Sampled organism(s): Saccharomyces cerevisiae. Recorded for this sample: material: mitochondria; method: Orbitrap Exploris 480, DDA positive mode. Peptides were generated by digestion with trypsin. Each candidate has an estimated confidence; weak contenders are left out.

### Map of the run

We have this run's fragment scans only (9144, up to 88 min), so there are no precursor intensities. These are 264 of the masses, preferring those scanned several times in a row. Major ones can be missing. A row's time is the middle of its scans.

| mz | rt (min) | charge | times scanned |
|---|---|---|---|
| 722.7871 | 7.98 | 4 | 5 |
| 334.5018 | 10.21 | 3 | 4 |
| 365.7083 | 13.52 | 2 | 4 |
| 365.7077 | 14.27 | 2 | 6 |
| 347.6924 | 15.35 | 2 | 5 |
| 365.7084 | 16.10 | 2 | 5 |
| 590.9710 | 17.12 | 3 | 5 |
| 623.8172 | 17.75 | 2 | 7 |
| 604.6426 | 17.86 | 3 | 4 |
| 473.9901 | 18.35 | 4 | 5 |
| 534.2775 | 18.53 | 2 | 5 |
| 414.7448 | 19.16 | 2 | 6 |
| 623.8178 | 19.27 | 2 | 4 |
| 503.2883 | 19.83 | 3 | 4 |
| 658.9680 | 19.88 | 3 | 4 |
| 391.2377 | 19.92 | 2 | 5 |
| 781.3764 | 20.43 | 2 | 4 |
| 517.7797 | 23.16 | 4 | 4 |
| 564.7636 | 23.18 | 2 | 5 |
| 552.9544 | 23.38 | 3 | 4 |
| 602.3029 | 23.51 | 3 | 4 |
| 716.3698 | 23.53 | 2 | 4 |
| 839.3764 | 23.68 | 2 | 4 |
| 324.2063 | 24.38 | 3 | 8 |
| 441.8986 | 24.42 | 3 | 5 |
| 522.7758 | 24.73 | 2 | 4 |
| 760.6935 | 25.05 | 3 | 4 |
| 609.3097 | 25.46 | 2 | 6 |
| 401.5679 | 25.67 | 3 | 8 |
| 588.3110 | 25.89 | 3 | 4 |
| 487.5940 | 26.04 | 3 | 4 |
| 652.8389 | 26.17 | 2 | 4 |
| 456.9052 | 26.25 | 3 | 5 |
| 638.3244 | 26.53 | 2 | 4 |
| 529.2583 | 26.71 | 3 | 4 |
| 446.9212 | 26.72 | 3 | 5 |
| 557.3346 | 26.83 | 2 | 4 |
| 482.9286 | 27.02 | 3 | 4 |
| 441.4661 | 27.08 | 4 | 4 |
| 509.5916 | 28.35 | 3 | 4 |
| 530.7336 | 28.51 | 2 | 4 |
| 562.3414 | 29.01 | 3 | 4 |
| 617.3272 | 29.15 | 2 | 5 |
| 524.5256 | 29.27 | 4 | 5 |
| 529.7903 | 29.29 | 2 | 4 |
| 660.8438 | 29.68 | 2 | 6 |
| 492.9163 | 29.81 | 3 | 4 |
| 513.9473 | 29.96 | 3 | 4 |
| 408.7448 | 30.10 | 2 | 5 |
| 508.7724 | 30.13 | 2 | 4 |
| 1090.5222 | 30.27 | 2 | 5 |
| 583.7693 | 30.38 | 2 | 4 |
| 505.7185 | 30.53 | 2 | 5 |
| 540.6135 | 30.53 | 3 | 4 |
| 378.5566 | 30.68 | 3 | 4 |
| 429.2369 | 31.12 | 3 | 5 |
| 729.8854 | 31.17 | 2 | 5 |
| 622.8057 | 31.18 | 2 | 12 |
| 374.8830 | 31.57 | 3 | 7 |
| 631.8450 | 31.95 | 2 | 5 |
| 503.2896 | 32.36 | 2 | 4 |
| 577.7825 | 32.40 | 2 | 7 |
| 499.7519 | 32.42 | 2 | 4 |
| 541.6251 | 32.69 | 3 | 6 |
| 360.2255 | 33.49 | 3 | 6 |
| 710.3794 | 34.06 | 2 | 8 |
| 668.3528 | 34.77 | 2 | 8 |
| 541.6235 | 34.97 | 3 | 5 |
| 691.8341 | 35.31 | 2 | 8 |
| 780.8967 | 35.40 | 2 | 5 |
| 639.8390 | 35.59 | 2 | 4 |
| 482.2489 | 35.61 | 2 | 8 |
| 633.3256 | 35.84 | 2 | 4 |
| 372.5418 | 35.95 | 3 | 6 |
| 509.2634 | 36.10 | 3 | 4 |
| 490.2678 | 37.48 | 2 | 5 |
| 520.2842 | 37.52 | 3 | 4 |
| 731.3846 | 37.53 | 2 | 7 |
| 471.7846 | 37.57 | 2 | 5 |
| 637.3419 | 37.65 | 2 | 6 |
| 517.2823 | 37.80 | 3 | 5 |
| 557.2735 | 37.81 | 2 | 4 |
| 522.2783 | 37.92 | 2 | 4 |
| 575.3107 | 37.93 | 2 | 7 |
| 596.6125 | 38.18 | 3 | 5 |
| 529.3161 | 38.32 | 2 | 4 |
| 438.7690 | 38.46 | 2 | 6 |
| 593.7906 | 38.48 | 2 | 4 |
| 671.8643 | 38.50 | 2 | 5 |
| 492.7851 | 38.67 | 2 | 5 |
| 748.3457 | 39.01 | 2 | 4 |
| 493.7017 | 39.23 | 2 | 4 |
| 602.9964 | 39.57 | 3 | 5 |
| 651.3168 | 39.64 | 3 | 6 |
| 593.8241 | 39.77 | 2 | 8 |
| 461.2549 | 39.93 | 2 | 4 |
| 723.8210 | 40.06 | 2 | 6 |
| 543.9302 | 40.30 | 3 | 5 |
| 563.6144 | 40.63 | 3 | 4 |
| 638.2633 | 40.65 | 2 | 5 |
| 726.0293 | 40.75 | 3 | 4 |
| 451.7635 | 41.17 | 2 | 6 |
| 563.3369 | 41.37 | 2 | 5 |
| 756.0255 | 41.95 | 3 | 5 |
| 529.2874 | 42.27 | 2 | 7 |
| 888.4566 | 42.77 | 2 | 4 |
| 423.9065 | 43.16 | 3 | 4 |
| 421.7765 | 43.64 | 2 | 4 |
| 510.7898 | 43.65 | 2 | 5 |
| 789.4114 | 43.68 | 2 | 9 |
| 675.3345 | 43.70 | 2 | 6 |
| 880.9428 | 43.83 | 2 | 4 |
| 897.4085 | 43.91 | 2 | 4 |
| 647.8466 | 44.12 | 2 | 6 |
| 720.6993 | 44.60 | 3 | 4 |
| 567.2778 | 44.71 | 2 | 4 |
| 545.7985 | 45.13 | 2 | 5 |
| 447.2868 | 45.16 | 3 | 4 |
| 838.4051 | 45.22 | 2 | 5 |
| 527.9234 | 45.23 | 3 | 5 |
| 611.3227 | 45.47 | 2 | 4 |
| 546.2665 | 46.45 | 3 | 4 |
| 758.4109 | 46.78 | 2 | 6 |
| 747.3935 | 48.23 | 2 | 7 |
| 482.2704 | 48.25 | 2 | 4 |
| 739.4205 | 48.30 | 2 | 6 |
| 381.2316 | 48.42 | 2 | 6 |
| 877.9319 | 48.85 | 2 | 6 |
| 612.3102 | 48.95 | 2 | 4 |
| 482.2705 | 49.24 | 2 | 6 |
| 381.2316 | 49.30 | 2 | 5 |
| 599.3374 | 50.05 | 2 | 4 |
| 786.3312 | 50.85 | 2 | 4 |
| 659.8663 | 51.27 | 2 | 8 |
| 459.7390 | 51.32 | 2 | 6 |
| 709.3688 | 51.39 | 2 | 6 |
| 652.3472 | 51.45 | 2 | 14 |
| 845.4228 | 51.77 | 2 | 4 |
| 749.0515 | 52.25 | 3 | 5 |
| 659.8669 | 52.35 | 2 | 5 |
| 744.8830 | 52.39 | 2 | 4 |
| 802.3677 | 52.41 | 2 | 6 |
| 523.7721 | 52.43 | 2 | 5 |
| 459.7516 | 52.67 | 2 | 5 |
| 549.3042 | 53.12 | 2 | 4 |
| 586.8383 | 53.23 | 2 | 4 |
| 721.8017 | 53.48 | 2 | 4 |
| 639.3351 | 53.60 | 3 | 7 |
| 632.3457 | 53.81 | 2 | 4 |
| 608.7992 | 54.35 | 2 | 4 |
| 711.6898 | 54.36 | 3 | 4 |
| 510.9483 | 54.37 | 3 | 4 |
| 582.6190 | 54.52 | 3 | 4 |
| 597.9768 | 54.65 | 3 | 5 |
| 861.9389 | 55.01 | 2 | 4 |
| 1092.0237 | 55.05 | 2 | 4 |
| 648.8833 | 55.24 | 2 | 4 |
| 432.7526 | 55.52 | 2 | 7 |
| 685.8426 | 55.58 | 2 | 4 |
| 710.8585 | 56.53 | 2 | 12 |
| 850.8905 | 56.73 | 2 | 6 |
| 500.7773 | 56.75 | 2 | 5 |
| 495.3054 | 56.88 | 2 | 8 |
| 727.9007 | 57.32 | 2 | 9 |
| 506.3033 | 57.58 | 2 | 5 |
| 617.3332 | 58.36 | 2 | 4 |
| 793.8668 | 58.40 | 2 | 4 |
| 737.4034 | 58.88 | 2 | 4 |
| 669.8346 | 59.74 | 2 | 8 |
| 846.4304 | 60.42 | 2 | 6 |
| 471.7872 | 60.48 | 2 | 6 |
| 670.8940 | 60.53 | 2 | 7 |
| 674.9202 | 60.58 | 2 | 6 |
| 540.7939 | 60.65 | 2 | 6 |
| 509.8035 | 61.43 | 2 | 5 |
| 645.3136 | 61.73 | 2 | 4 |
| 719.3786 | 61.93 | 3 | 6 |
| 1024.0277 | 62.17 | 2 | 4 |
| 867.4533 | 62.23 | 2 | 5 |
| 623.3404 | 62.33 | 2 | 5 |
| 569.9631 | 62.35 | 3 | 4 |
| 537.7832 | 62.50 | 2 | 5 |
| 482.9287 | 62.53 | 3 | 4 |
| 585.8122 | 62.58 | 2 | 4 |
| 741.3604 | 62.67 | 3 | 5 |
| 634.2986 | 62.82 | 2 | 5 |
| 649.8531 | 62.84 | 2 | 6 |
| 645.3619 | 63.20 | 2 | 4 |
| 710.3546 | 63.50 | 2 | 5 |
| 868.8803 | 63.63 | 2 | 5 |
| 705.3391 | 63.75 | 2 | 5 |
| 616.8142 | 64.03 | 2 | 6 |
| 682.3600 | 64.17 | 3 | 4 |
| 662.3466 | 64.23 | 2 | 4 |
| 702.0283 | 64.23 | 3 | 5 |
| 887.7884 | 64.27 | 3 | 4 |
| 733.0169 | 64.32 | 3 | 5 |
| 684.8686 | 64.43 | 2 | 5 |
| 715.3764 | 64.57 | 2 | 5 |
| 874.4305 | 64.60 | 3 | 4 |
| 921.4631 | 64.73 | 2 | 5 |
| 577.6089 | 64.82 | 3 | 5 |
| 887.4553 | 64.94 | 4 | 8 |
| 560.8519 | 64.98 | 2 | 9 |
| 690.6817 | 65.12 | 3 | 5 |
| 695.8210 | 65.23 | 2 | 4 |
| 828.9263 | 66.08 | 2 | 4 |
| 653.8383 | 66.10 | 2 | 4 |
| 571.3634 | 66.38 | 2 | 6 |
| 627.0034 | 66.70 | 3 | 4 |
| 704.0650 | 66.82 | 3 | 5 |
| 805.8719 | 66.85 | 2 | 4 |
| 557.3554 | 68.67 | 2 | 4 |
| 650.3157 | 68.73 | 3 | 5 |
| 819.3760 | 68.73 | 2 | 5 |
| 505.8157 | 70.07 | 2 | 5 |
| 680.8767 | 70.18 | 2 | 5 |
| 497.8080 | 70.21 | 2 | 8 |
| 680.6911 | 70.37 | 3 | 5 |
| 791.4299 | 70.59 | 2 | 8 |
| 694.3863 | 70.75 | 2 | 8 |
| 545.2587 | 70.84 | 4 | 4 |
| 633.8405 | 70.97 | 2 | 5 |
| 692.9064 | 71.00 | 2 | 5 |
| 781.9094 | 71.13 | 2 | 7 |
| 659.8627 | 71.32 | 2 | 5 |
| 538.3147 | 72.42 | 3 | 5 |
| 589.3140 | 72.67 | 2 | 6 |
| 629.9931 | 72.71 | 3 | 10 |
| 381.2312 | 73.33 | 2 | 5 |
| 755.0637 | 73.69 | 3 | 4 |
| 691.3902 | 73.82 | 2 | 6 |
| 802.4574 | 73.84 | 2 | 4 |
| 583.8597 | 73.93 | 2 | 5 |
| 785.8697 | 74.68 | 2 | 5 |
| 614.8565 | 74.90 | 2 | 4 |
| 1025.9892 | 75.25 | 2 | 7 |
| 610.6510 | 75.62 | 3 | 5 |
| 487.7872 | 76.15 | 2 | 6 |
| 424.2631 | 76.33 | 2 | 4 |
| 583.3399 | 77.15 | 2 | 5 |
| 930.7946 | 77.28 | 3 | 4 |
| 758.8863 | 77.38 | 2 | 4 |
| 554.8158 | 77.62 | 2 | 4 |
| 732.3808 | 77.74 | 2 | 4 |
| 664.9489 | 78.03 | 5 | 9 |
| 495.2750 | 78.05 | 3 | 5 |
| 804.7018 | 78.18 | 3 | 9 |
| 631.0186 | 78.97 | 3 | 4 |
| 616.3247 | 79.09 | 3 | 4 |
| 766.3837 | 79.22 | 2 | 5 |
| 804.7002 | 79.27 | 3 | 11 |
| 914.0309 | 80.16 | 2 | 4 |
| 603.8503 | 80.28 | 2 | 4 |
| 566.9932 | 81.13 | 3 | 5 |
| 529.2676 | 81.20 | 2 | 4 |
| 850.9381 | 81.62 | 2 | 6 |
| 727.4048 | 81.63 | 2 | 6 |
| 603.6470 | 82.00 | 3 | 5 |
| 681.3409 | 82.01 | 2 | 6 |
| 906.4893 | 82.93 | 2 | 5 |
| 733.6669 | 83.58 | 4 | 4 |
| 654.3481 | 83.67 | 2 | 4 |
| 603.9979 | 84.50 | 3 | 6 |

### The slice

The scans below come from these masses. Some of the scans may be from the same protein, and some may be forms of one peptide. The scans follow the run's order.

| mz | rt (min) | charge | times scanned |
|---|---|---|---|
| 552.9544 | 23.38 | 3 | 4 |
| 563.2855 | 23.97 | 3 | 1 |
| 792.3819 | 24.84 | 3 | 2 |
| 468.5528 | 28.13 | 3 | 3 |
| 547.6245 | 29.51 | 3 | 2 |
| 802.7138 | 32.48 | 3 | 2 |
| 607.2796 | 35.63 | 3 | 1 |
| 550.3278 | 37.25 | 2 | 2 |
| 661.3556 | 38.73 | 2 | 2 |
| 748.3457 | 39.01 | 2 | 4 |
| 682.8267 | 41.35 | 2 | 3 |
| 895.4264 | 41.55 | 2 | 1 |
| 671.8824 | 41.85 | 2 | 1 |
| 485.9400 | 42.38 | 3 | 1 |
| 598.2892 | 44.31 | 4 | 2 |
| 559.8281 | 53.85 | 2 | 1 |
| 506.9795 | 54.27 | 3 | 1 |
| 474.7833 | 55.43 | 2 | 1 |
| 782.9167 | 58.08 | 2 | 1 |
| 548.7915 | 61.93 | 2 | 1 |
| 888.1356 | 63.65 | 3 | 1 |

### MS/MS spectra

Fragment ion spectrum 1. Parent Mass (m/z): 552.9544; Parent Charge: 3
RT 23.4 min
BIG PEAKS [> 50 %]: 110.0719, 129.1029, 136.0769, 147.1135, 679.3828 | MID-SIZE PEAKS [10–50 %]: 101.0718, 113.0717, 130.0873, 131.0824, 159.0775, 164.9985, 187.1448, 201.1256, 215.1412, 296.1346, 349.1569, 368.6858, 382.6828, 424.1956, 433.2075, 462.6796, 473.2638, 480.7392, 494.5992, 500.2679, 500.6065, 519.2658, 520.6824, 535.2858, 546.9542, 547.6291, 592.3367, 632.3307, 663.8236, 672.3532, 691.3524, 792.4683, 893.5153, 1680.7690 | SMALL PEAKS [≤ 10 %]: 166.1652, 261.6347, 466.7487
ID: TGHAM(+15.99)LHTLYGQALK
Conf.: firm
Next best: none found
Ion assignments:
147.1135 y1
679.3828 y6
792.4683 y7
893.5153 y8
500.2679 y13+++
159.0775 b2
296.1346 b3
382.6828 b7++
433.2075 b8++
663.8236 b12++
129.1029 y1-H2O
130.0873 y1-NH3
424.1956 b8-H2O++
480.7392 b9-H2O++
131.0824 a2
546.9542 p-H2O+++
187.1448 int TL-CO
215.1412 int TL
101.0718 Imm-Q
110.0719 Imm-H
136.0769 Imm-Y
500.6065 y13+++ M+1

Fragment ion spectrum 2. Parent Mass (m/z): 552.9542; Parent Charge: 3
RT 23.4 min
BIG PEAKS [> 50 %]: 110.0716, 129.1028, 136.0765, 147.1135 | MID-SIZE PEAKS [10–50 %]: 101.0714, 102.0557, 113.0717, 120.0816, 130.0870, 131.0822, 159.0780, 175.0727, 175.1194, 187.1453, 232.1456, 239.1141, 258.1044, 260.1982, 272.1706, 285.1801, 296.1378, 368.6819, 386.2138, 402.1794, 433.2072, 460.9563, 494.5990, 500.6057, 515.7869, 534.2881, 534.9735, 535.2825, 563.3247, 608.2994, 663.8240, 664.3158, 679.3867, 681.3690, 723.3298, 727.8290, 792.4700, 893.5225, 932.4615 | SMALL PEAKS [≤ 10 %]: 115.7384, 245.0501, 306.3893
The same precursor as scan 1 and at about the same time. Recurring here: that scan's b2, b3, b8++, b12++, y1, y6, y7 and y8.
ID: TGHAM(+15.99)LHTLYGQALK
Conf.: firm
Next best: none found
Ion assignments:
147.1135 y1
260.1982 y2
679.3867 y6
792.4700 y7
893.5225 y8
515.7869 y9++
681.3690 y12++
159.0780 b2
296.1378 b3
433.2072 b8++
663.8240 b12++
129.1028 y1-H2O
130.0870 y1-NH3
563.3247 y10-H2O++
131.0822 a2
239.1141 int HT
101.0714 Imm-Q
110.0716 Imm-H
136.0765 Imm-Y

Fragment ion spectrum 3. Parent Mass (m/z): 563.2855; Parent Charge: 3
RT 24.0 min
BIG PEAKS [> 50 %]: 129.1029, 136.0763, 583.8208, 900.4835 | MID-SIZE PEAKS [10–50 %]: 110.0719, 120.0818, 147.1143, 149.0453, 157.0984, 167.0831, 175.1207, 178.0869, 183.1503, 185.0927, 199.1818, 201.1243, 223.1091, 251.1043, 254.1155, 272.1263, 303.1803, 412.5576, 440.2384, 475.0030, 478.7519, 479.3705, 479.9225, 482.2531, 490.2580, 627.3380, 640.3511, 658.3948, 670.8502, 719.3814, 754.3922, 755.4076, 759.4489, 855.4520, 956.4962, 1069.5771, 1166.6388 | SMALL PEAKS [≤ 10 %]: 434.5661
ID: YSPSSPLTTNSIHQR
Conf.: firm
Next best: none found
Ion assignments:
175.1207 y1
303.1803 y2
440.2384 y3
640.3511 y5
754.3922 y6
855.4520 y7
956.4962 y8
478.7519 y8++
1069.5771 y9
1166.6388 y10
583.8208 y10++
627.3380 y11++
670.8502 y12++
719.3814 y13++
479.9225 y13+++
251.1043 b2
223.1091 a2
157.0984 int SP-CO
167.0831 int SP-H2O
185.0927 int SP
201.1243 int SI
254.1155 int SPS-H2O
272.1263 int SPS
110.0719 Imm-H
136.0763 Imm-Y

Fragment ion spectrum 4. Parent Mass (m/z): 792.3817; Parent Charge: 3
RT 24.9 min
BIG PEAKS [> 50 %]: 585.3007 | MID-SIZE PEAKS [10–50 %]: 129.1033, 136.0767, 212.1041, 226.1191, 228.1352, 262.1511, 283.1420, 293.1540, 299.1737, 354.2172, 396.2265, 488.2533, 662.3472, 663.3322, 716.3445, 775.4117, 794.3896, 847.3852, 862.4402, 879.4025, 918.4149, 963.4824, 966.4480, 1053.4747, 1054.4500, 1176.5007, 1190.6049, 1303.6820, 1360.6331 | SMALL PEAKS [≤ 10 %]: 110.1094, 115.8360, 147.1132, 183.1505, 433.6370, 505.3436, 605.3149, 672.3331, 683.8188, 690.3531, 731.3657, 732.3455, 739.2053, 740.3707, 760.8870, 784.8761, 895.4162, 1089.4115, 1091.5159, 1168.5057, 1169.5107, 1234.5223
ID: IPQKPGGVSGTANDSSYMPPESR
Conf.: good
Next best: none found
Ion assignments:
262.1511 y2
488.2533 y4
585.3007 y5
293.1540 y5++
716.3445 y6
879.4025 y7
966.4480 y8
1053.4747 y9
1168.5057 y10
1190.6049 b13-NH3
740.3707 b16-NH3++
183.1505 a2
212.1041 int PGG
354.2172 int PQK
136.0767 Imm-Y
1169.5107 y10 M+1

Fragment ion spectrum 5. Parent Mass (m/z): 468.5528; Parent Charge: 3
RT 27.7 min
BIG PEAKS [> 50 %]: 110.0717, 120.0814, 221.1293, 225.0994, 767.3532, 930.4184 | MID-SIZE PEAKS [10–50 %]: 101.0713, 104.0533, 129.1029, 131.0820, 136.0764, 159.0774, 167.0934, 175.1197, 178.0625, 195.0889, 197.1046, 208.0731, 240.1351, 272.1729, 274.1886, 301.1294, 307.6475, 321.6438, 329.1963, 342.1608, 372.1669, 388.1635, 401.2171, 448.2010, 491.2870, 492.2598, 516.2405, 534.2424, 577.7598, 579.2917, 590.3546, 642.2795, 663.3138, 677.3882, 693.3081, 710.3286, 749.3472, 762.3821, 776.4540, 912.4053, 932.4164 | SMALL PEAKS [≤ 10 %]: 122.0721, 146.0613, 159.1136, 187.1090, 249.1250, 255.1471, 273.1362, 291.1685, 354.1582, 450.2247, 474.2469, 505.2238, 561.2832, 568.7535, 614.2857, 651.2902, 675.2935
ID: GHFYHVFDEPR
Conf.: firm
Next best: none found
Ion assignments:
175.1197 y1
272.1729 y2
401.2171 y3
516.2405 y4
663.3138 y5
762.3821 y6
450.2247 y7++
195.0889 b2
342.1608 b3
505.2238 b4
642.2795 b5
321.6438 b5++
255.1471 y2-NH3
167.0934 a2
614.2857 a5
448.2010 int HFY
110.0717 Imm-H
120.0814 Imm-F
136.0764 Imm-Y

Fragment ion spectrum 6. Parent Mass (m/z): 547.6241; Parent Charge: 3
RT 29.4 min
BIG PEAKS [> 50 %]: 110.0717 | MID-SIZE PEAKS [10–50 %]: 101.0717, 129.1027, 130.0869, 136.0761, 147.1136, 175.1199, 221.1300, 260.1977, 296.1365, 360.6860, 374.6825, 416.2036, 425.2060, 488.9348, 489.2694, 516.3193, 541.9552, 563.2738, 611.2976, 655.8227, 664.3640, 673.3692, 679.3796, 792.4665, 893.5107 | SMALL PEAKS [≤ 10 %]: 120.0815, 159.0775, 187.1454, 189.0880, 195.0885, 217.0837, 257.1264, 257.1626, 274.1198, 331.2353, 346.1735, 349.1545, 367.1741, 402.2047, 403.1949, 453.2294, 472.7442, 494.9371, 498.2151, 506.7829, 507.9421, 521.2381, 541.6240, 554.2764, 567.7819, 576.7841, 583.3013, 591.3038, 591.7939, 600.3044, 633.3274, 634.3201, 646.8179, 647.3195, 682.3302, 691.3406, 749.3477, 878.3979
Compared with scan 2, the neutral mass is about 15.99 Da lighter. Shared peaks include scan 2's b2, b3, y1, y2, y6, y7 and y8. Shifted by that mass, divided by the ion's charge: that scan's b8++ to 425.2060, b12++ to 655.8227, y12++ to 673.3692.
ID: TGHAMLHTLYGQALK
Conf.: firm
Next best: none found
Ion assignments:
147.1136 y1
260.1977 y2
331.2353 y3
516.3193 y5
679.3796 y6
792.4665 y7
893.5107 y8
673.3692 y12++
494.9371 y13+++
159.0775 b2
296.1365 b3
367.1741 b4
498.2151 b5
611.2976 b6
374.6825 b7++
425.2060 b8++
591.7939 b11++
655.8227 b12++
691.3406 b13++
129.1027 y1-H2O
130.0869 y1-NH3
506.7829 y9-H2O++
664.3640 y12-H2O++
416.2036 b8-H2O++
472.7442 b9-H2O++
554.2764 b10-H2O++
646.8179 b12-H2O++
682.3302 b13-H2O++
583.3013 a6
541.6240 p-H2O+++
541.9552 p-NH3+++
195.0885 int GH
257.1264 int GQA
349.1545 int YGQ
453.2294 int HAML
101.0717 Imm-Q
110.0717 Imm-H
136.0761 Imm-Y
647.3195 b12-H2O++ M+1

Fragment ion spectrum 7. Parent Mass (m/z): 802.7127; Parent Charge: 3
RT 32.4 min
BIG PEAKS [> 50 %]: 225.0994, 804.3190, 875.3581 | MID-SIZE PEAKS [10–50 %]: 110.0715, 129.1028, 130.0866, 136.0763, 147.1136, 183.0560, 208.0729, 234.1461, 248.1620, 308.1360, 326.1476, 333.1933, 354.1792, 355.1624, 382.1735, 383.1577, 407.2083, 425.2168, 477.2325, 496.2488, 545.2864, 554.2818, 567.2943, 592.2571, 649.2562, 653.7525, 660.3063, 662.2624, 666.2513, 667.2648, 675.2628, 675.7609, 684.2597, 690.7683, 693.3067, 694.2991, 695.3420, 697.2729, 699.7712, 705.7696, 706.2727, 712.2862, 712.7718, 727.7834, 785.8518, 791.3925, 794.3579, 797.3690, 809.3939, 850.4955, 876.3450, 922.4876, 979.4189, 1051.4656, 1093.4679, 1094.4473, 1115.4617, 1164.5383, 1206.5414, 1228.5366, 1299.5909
ID: SHTVAAQGGINAALGNM(+15.99)HPDDWK
Conf.: firm
Next best: none found
Ion assignments:
147.1136 y1
333.1933 y2
660.3063 y5
797.3690 y6
1115.4617 y9
1228.5366 y10
1299.5909 y11
225.0994 b2
326.1476 b3
425.2168 b4
496.2488 b5
567.2943 b6
695.3420 b7
809.3939 b9
922.4876 b10
554.2818 b12++
129.1028 y1-H2O
130.0866 y1-NH3
1051.4656 y9-CH4SO
308.1360 b3-H2O
407.2083 b4-H2O
791.3925 b9-H2O
545.2864 b12-H2O++
110.0715 Imm-H

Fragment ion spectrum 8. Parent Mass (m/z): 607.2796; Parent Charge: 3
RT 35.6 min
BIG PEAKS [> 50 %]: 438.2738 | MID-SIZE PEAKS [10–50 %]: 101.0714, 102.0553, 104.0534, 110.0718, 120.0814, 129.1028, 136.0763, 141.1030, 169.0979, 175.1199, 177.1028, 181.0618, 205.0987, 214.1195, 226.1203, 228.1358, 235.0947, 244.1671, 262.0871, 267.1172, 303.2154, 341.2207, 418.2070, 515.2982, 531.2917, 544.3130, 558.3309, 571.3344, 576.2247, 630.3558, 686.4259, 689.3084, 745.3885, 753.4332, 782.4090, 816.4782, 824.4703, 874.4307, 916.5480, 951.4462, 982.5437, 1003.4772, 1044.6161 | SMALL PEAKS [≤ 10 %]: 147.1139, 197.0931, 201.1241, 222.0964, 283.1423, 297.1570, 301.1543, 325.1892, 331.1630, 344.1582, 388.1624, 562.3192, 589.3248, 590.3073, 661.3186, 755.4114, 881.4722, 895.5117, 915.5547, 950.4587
ID: YSHMGIQEEDVLNER
Conf.: firm
Next best: none found
Ion assignments:
175.1199 y1
418.2070 y3
531.2917 y4
630.3558 y5
745.3885 y6
874.4307 y7
1003.4772 y8
388.1624 b3
576.2247 b5
689.3084 b6
661.3186 a6
101.0714 Imm-Q
102.0553 Imm-E
104.0534 Imm-M
110.0718 Imm-H
136.0763 Imm-Y

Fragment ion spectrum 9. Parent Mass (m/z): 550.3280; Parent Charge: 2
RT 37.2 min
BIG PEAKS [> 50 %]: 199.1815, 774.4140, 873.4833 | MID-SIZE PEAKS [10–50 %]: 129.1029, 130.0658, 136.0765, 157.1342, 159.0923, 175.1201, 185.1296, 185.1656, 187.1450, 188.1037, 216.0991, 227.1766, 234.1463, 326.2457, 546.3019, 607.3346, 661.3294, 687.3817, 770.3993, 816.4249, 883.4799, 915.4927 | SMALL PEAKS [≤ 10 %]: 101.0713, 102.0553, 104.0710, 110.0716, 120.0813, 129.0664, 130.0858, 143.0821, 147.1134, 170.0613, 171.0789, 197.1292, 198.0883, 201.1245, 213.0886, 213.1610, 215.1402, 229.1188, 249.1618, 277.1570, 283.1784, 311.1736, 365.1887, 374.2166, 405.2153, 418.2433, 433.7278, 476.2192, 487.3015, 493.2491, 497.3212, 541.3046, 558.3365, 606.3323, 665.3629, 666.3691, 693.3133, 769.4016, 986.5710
ID: IIVLDQGSVR
Conf.: firm
Next best: none found
Ion assignments:
175.1201 y1
418.2433 y4
546.3019 y5
661.3294 y6
774.4140 y7
873.4833 y8
986.5710 y9
227.1766 b2
326.2457 b3
199.1815 a2
185.1656 int IV-CO
201.1245 int LD-CO
213.1610 int IV
229.1188 int LD
101.0713 Imm-Q

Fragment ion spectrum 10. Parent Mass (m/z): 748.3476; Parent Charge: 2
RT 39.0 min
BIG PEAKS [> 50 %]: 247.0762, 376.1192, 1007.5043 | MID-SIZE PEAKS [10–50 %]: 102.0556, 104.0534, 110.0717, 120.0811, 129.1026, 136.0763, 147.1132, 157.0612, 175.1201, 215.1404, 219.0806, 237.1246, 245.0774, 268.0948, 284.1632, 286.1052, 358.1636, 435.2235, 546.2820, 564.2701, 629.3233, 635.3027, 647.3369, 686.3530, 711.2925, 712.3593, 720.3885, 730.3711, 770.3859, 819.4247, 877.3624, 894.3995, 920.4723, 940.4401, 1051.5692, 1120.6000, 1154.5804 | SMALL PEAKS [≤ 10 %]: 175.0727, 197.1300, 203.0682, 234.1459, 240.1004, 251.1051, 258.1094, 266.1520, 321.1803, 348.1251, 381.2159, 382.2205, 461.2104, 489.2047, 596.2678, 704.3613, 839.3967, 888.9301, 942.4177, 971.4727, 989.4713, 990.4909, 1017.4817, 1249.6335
ID: MDEISTALAENSSK
Conf.: firm
Next best: none found
Ion assignments:
147.1132 y1
234.1459 y2
321.1803 y3
435.2235 y4
564.2701 y5
635.3027 y6
819.4247 y8
920.4723 y9
1007.5043 y10
1120.6000 y11
1249.6335 y12
247.0762 b2
376.1192 b3
489.2047 b4
129.1026 y1-H2O
730.3711 y7-H2O
219.0806 a2
348.1251 a3
461.2104 a4
157.0612 int SS-H2O
175.0727 int SS
245.0774 int DE
358.1636 int DEI
102.0556 Imm-E
104.0534 Imm-M

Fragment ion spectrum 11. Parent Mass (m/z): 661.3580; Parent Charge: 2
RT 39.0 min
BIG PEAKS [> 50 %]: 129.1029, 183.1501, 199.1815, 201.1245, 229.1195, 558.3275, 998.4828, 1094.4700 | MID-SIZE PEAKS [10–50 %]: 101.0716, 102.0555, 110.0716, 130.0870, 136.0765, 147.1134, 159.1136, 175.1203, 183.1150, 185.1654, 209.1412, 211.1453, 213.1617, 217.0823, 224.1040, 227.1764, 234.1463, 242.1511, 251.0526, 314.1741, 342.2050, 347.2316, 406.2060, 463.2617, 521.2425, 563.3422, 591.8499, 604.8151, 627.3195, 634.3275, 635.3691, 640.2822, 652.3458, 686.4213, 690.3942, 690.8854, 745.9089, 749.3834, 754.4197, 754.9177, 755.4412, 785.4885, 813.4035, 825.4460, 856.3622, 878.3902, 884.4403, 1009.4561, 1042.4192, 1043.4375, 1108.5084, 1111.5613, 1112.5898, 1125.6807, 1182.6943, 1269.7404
ID: IPINAWSEVHR
Conf.: good
Next best: none found
Ion assignments:
175.1203 y1
627.3195 y5
813.4035 y6
884.4403 y7
998.4828 y8
1111.5613 y9
604.8151 y10++
211.1453 b2
183.1501 a2
652.3458 p-H2O++
102.0555 Imm-E
110.0716 Imm-H

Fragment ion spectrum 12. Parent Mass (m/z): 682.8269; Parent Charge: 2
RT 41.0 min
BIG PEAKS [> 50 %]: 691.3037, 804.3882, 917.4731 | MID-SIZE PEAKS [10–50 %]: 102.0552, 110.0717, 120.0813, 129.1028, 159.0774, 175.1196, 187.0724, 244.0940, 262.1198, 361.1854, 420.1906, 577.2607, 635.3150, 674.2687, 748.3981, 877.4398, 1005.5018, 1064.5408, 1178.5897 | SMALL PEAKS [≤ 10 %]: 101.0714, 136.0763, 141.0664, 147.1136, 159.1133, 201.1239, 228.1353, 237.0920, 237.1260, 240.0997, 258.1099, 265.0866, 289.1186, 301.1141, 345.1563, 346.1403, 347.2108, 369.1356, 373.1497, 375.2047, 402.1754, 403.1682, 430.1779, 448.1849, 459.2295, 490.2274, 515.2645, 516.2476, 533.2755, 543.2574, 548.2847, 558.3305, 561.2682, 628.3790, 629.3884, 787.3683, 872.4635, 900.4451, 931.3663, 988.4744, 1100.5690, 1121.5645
ID: GEGGFLLNSEGER
Conf.: firm
Next best: none found
Ion assignments:
175.1196 y1
361.1854 y3
490.2274 y4
577.2607 y5
691.3037 y6
804.3882 y7
917.4731 y8
1064.5408 y9
1121.5645 y10
1178.5897 y11
187.0724 b2
244.0940 b3
301.1141 b4
448.1849 b5
561.2682 b6
787.3683 y7-NH3
900.4451 y8-NH3
430.1779 b5-H2O
543.2574 b6-H2O
159.0774 a2
420.1906 a5
533.2755 a6
228.1353 int LN
262.1198 int GGF
375.2047 int GGFL
102.0552 Imm-E
120.0813 Imm-F

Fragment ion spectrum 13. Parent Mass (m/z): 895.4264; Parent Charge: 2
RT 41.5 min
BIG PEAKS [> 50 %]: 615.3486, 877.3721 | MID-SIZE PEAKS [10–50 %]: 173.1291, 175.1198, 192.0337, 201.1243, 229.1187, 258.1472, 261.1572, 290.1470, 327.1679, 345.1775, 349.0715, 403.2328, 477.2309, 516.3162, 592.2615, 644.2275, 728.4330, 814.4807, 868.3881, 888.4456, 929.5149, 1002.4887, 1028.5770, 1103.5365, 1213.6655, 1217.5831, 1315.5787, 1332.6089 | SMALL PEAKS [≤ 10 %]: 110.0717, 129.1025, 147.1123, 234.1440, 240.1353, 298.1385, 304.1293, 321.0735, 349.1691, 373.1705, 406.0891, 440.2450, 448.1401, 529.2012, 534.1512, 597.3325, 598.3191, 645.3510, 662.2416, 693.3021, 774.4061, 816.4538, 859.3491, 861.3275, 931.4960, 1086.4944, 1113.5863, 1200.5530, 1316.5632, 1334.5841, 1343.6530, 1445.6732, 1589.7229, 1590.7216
ID: SLGSIDNTNNEEILDR
Conf.: good
Next best: none found
Ion assignments:
175.1198 y1
290.1470 y2
403.2328 y3
516.3162 y4
774.4061 y6
888.4456 y7
1002.4887 y8
1103.5365 y9
1217.5831 y10
1332.6089 y11
201.1243 b2
258.1472 b3
345.1775 b4
1200.5530 y10-NH3
1315.5787 y11-NH3
240.1353 b3-H2O
327.1679 b4-H2O
173.1291 a2
229.1187 int ID
373.1705 int GSID

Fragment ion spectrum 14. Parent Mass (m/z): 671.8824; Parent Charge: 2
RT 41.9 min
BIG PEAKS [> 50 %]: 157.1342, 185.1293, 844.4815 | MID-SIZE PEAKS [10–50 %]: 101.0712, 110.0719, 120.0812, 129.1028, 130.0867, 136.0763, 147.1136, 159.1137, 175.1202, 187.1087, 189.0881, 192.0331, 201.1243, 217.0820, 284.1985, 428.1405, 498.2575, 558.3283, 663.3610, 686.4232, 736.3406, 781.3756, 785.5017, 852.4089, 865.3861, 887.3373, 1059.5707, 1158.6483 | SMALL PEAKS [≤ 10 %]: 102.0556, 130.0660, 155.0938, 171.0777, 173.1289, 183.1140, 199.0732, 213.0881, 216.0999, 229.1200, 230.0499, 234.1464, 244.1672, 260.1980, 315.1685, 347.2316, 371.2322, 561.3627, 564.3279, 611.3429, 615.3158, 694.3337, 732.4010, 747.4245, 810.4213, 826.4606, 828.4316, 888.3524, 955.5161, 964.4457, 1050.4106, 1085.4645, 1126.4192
ID: AIVSQPADTLLSK
Conf.: firm
Next best: none found
Ion assignments:
147.1136 y1
234.1464 y2
347.2316 y3
561.3627 y5
747.4245 y7
844.4815 y8
1059.5707 y10
1158.6483 y11
185.1293 b2
284.1985 b3
371.2322 b4
129.1028 y1-H2O
130.0867 y1-NH3
955.5161 y9-NH3
157.1342 a2
315.1685 int VSQ
498.2575 int PADTL
611.3429 int PADTLL
101.0712 Imm-Q

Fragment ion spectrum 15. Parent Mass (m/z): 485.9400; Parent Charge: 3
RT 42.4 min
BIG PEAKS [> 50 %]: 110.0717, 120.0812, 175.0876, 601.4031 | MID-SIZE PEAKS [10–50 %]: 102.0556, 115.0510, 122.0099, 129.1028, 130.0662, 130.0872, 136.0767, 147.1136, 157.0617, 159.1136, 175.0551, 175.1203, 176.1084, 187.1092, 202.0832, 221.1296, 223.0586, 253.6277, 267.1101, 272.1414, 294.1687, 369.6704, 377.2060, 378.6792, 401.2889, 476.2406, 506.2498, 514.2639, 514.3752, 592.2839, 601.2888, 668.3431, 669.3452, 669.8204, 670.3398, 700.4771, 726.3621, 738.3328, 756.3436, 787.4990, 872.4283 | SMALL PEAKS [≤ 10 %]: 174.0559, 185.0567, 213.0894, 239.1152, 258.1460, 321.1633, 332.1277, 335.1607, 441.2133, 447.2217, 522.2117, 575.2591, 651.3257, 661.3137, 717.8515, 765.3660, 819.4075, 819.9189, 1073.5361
ID: KPEQWWSILIR
Conf.: good
Next best: none found
Ion assignments:
175.1203 y1
401.2889 y3
514.3752 y4
601.4031 y5
787.4990 y6
669.3452 b5
651.3257 b5-H2O
102.0556 Imm-E

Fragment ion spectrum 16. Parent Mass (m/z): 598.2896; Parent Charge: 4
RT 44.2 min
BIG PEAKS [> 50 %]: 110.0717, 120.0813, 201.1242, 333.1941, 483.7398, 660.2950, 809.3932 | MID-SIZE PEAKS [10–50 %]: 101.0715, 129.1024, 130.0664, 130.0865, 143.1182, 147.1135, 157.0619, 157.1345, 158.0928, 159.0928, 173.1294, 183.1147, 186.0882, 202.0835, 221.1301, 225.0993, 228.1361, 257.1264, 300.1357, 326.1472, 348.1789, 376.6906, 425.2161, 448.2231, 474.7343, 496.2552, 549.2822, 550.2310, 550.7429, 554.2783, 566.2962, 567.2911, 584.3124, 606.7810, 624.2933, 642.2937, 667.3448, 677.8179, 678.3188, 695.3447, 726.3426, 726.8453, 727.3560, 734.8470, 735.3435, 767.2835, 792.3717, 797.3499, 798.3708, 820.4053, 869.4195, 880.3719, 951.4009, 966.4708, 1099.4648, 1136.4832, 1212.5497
Compared with scan 7, the neutral mass is about 15.99 Da lighter. Shared peaks include that scan's b5, b6, b7, b9, b12++, y1, y2 and y5. Moved by the same mass: that scan's y9 to 1099.4648, y10 to 1212.5497.
ID: SHTVAAQGGINAALGNMHPDDWK
Conf.: firm
Next best: none found
Ion assignments:
147.1135 y1
333.1941 y2
448.2231 y3
660.2950 y5
797.3499 y6
1099.4648 y9
550.2310 y9++
1212.5497 y10
606.7810 y10++
642.2937 y11++
677.8179 y12++
734.8470 y13++
225.0993 b2
326.1472 b3
425.2161 b4
496.2552 b5
567.2911 b6
695.3447 b7
348.1789 b7++
376.6906 b8++
809.3932 b9
554.2783 b12++
129.1024 y1-H2O
130.0865 y1-NH3
549.2822 b6-H2O
678.3188 b7-NH3
735.3435 b8-NH3
792.3717 b9-NH3
158.0928 int QG-CO
173.1294 int TV-CO
183.1147 int TV-H2O
186.0882 int QG
201.1242 int TV
228.1361 int IN
257.1264 int AQG
101.0715 Imm-Q
110.0717 Imm-H
159.0928 Imm-W

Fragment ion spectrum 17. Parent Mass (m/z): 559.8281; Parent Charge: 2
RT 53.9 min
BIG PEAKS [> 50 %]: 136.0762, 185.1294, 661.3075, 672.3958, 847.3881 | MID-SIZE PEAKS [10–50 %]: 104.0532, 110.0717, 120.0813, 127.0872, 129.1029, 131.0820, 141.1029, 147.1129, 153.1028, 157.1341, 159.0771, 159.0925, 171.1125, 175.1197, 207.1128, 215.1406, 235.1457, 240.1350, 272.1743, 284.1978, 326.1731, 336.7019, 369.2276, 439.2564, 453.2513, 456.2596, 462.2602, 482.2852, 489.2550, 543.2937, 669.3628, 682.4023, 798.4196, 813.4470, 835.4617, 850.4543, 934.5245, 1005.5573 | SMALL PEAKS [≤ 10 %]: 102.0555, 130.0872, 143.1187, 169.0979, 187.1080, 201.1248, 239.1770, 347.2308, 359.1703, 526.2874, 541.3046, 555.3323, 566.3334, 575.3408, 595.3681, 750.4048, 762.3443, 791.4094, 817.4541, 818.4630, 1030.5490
ID: IAVYPLDLSK
Conf.: firm
Next best: none found
Ion assignments:
147.1129 y1
347.2308 y3
462.2602 y4
575.3408 y5
672.3958 y6
336.7019 y6++
835.4617 y7
934.5245 y8
1005.5573 y9
185.1294 b2
284.1978 b3
129.1029 y1-H2O
130.0872 y1-NH3
817.4541 y7-H2O
157.1341 a2
326.1731 int PLD
439.2564 int PLDL
526.2874 int PLDLS
136.0762 Imm-Y

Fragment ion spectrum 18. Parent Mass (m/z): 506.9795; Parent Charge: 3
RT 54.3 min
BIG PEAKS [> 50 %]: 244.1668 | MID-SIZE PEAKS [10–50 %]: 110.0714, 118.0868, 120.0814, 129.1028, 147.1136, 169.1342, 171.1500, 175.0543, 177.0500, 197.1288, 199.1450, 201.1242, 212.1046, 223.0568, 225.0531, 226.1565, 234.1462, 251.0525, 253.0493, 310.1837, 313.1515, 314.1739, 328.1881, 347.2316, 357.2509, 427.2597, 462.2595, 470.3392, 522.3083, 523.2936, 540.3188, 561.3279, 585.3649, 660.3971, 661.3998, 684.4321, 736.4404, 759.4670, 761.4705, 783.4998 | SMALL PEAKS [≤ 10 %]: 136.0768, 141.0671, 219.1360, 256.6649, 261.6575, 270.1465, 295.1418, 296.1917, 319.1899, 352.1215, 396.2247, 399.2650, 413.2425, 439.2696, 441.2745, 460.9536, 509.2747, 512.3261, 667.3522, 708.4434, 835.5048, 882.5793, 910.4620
ID: KVPNTPVVVDLLPK
Conf.: firm
Next best: none found
Ion assignments:
147.1136 y1
244.1668 y2
357.2509 y3
470.3392 y4
585.3649 y5
684.4321 y6
783.4998 y7
882.5793 y8
439.2696 b4
540.3188 b5
319.1899 b6++
736.4404 b7
835.5048 b8
129.1028 y1-H2O
226.1565 y2-H2O
522.3083 b5-H2O
523.2936 b5-NH3
261.6575 b5-H2O++
310.1837 b6-H2O++
512.3261 a5
708.4434 a7
295.1418 int PNT-H2O
313.1515 int PNT
314.1739 int VVD
328.1881 int VDL
413.2425 int VVVD
427.2597 int VVDL
441.2745 int VDLL
509.2747 int PNTPV

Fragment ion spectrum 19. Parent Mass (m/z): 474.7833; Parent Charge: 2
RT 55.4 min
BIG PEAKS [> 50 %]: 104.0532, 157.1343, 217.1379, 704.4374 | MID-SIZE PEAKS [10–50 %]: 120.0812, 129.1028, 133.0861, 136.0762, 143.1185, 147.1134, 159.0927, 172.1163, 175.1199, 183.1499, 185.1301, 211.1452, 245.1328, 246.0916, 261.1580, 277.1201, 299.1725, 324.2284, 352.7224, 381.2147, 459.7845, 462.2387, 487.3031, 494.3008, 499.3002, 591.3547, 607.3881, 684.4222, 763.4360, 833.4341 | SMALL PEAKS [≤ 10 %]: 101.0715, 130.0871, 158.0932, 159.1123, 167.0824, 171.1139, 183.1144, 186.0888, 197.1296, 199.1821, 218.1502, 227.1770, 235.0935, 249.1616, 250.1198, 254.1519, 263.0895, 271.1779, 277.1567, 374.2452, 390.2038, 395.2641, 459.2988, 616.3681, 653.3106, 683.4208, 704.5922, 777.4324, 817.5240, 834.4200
ID: MLPLLYAK
Conf.: firm
Next best: none found
Ion assignments:
147.1134 y1
218.1502 y2
381.2147 y3
494.3008 y4
607.3881 y5
704.4374 y6
352.7224 y6++
817.5240 y7
245.1328 b2
129.1028 y1-H2O
130.0871 y1-NH3
217.1379 a2
324.2284 int LPL
104.0532 Imm-M
136.0762 Imm-Y

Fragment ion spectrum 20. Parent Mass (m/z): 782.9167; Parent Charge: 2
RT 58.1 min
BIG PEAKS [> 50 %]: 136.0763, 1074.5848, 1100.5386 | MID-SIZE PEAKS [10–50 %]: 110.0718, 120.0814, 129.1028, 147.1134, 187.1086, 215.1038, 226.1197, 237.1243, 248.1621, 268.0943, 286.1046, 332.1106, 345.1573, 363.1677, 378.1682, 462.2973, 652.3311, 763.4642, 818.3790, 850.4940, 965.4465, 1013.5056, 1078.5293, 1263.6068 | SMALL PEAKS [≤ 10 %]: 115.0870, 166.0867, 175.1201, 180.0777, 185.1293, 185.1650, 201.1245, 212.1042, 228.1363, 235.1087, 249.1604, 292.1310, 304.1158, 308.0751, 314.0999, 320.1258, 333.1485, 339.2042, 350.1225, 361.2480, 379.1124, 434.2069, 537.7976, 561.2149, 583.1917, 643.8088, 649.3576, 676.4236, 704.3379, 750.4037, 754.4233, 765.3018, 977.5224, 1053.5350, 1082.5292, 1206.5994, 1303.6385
ID: DVYIPNLTSSISQK
Conf.: firm
Next best: none found
Ion assignments:
147.1134 y1
649.3576 y6
750.4037 y7
1074.5848 y10
537.7976 y10++
215.1038 b2
378.1682 b3
129.1028 y1-H2O
187.1086 a2
136.0763 Imm-Y

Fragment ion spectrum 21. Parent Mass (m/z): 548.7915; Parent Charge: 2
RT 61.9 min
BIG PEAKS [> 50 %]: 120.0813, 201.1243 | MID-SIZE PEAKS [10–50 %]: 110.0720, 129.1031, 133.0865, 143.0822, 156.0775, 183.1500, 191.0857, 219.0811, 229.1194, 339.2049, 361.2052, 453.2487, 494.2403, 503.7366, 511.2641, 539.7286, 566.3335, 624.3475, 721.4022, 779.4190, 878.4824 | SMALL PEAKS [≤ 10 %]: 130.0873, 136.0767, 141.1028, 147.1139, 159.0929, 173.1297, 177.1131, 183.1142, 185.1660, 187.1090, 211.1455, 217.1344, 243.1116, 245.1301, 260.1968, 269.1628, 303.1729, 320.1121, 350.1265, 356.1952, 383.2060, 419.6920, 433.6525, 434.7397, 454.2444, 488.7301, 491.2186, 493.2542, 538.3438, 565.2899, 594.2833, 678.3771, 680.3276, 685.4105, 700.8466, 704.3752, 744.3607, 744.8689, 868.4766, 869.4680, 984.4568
ID: DIFPLQNIH
Conf.: firm
Next best: none found
Ion assignments:
156.0775 y1
269.1628 y2
383.2060 y3
511.2641 y4
624.3475 y5
721.4022 y6
361.2052 y6++
868.4766 y7
434.7397 y7++
229.1194 b2
493.2542 y4-H2O
494.2403 y4-NH3
704.3752 y6-NH3
201.1243 a2
183.1500 int PL-CO
211.1455 int PL
217.1344 int FP-CO
243.1116 int QN
245.1301 int FP
339.2049 int PLQ
356.1952 int LQN
453.2487 int PLQN
566.3335 int PLQNI
110.0720 Imm-H
120.0813 Imm-F

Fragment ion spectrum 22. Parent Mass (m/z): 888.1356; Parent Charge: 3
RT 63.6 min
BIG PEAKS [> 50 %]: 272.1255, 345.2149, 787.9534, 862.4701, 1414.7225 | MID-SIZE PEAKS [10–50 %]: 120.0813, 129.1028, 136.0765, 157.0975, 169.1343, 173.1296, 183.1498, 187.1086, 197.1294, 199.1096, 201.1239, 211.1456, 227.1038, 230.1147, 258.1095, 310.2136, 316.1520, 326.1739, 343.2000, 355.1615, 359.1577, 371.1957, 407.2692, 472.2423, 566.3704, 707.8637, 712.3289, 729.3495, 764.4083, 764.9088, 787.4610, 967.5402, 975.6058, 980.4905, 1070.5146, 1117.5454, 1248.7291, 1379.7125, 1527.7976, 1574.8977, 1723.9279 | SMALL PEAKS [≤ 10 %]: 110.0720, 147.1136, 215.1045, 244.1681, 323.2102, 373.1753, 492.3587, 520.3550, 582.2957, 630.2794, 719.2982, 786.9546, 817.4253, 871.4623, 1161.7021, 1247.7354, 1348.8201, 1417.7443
ID: GVDVTQEPIPVLPTVHYNMGGIPTK
Conf.: firm
Next best: none found
Ion assignments:
147.1136 y1
345.2149 y3
817.4253 y8
980.4905 y9
1117.5454 y10
1414.7225 y13
707.8637 y13++
1527.7976 y14
764.4083 y14++
1723.9279 y16
862.4701 y16++
967.5402 y18++
157.0975 b2
272.1255 b3
371.1957 b4
472.2423 b5
729.3495 b7
582.2957 b6-H2O
129.1028 a2
343.2000 a4
169.1343 int PV-CO
173.1296 int VT-CO
183.1498 int PI-CO
187.1086 int VD-CO
197.1294 int PV
199.1096 int PT
201.1239 int VT
211.1456 int PI
215.1045 int VD
227.1038 int EP
230.1147 int TQ
258.1095 int QE
310.2136 int IPV
316.1520 int DVT
355.1615 int QEP
359.1577 int TQE
407.2692 int PIPV
520.3550 int PIPVL
110.0720 Imm-H
136.0765 Imm-Y
764.9088 y14++ M+1

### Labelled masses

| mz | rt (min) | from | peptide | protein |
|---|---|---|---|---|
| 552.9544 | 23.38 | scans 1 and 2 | TGHAM(+15.99)LHTLYGQALK | YJL045W |
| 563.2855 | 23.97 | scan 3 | YSPSSPLTTNSIHQR | KIN1 |
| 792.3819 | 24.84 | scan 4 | IPQKPGGVSGTANDSSYMPPESR | SHH4 |
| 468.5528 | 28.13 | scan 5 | GHFYHVFDEPR | CWH43 |
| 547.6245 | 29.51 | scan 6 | TGHAMLHTLYGQALK | YJL045W |
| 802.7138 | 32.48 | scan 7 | SHTVAAQGGINAALGNM(+15.99)HPDDWK | YJL045W |
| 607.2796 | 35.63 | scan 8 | YSHMGIQEEDVLNER | APP1 |
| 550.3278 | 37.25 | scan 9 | IIVLDQGSVR | BPT1 |
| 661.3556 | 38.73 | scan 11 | IPINAWSEVHR | YMR130W |
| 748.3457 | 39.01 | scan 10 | MDEISTALAENSSK | PTC7 |
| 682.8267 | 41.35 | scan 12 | GEGGFLLNSEGER | YJL045W |
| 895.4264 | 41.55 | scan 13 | SLGSIDNTNNEEILDR | RMD9 |
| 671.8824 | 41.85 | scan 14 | AIVSQPADTLLSK | MIR1 |
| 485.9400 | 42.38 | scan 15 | KPEQWWSILIR | YMR130W |
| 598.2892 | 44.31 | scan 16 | SHTVAAQGGINAALGNMHPDDWK | YJL045W |
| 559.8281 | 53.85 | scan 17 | IAVYPLDLSK | ANT1 |
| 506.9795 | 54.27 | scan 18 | KVPNTPVVVDLLPK | APP1 |
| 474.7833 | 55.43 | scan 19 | MLPLLYAK | RMD9 |
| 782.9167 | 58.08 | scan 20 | DVYIPNLTSSISQK | APP1 |
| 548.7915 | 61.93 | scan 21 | DIFPLQNIH | RPS1B (or a close relative) |
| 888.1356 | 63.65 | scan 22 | GVDVTQEPIPVLPTVHYNMGGIPTK | YJL045W |

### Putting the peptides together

- Scans 1, 2, 6, 7, 12, 16 and 22: 4 peptides of Succinate dehydrogenase [ubiquinone] flavoprotein subunit 2, mitochondrial (YJL045W, P47052). These scans cover residues 83-105, 181-195, 298-310 and 377-401 of its 634 residues.
- Scans 8, 18 and 20: 3 peptides of Phosphatidate phosphatase APP1 (APP1, P53933). These scans cover residues 41-54, 179-193 and 201-214 of its 587 residues.
- Scans 11 and 15: 2 peptides of Uncharacterized protein YMR130W (YMR130W, Q04223). These scans cover residues 7-17 and 84-94 of its 302 residues.
- Scans 13 and 19: 2 peptides of RNA-binding protein RMD9, mitochondrial (RMD9, P53140). These scans cover residues 258-265 and 488-503 of its 646 residues.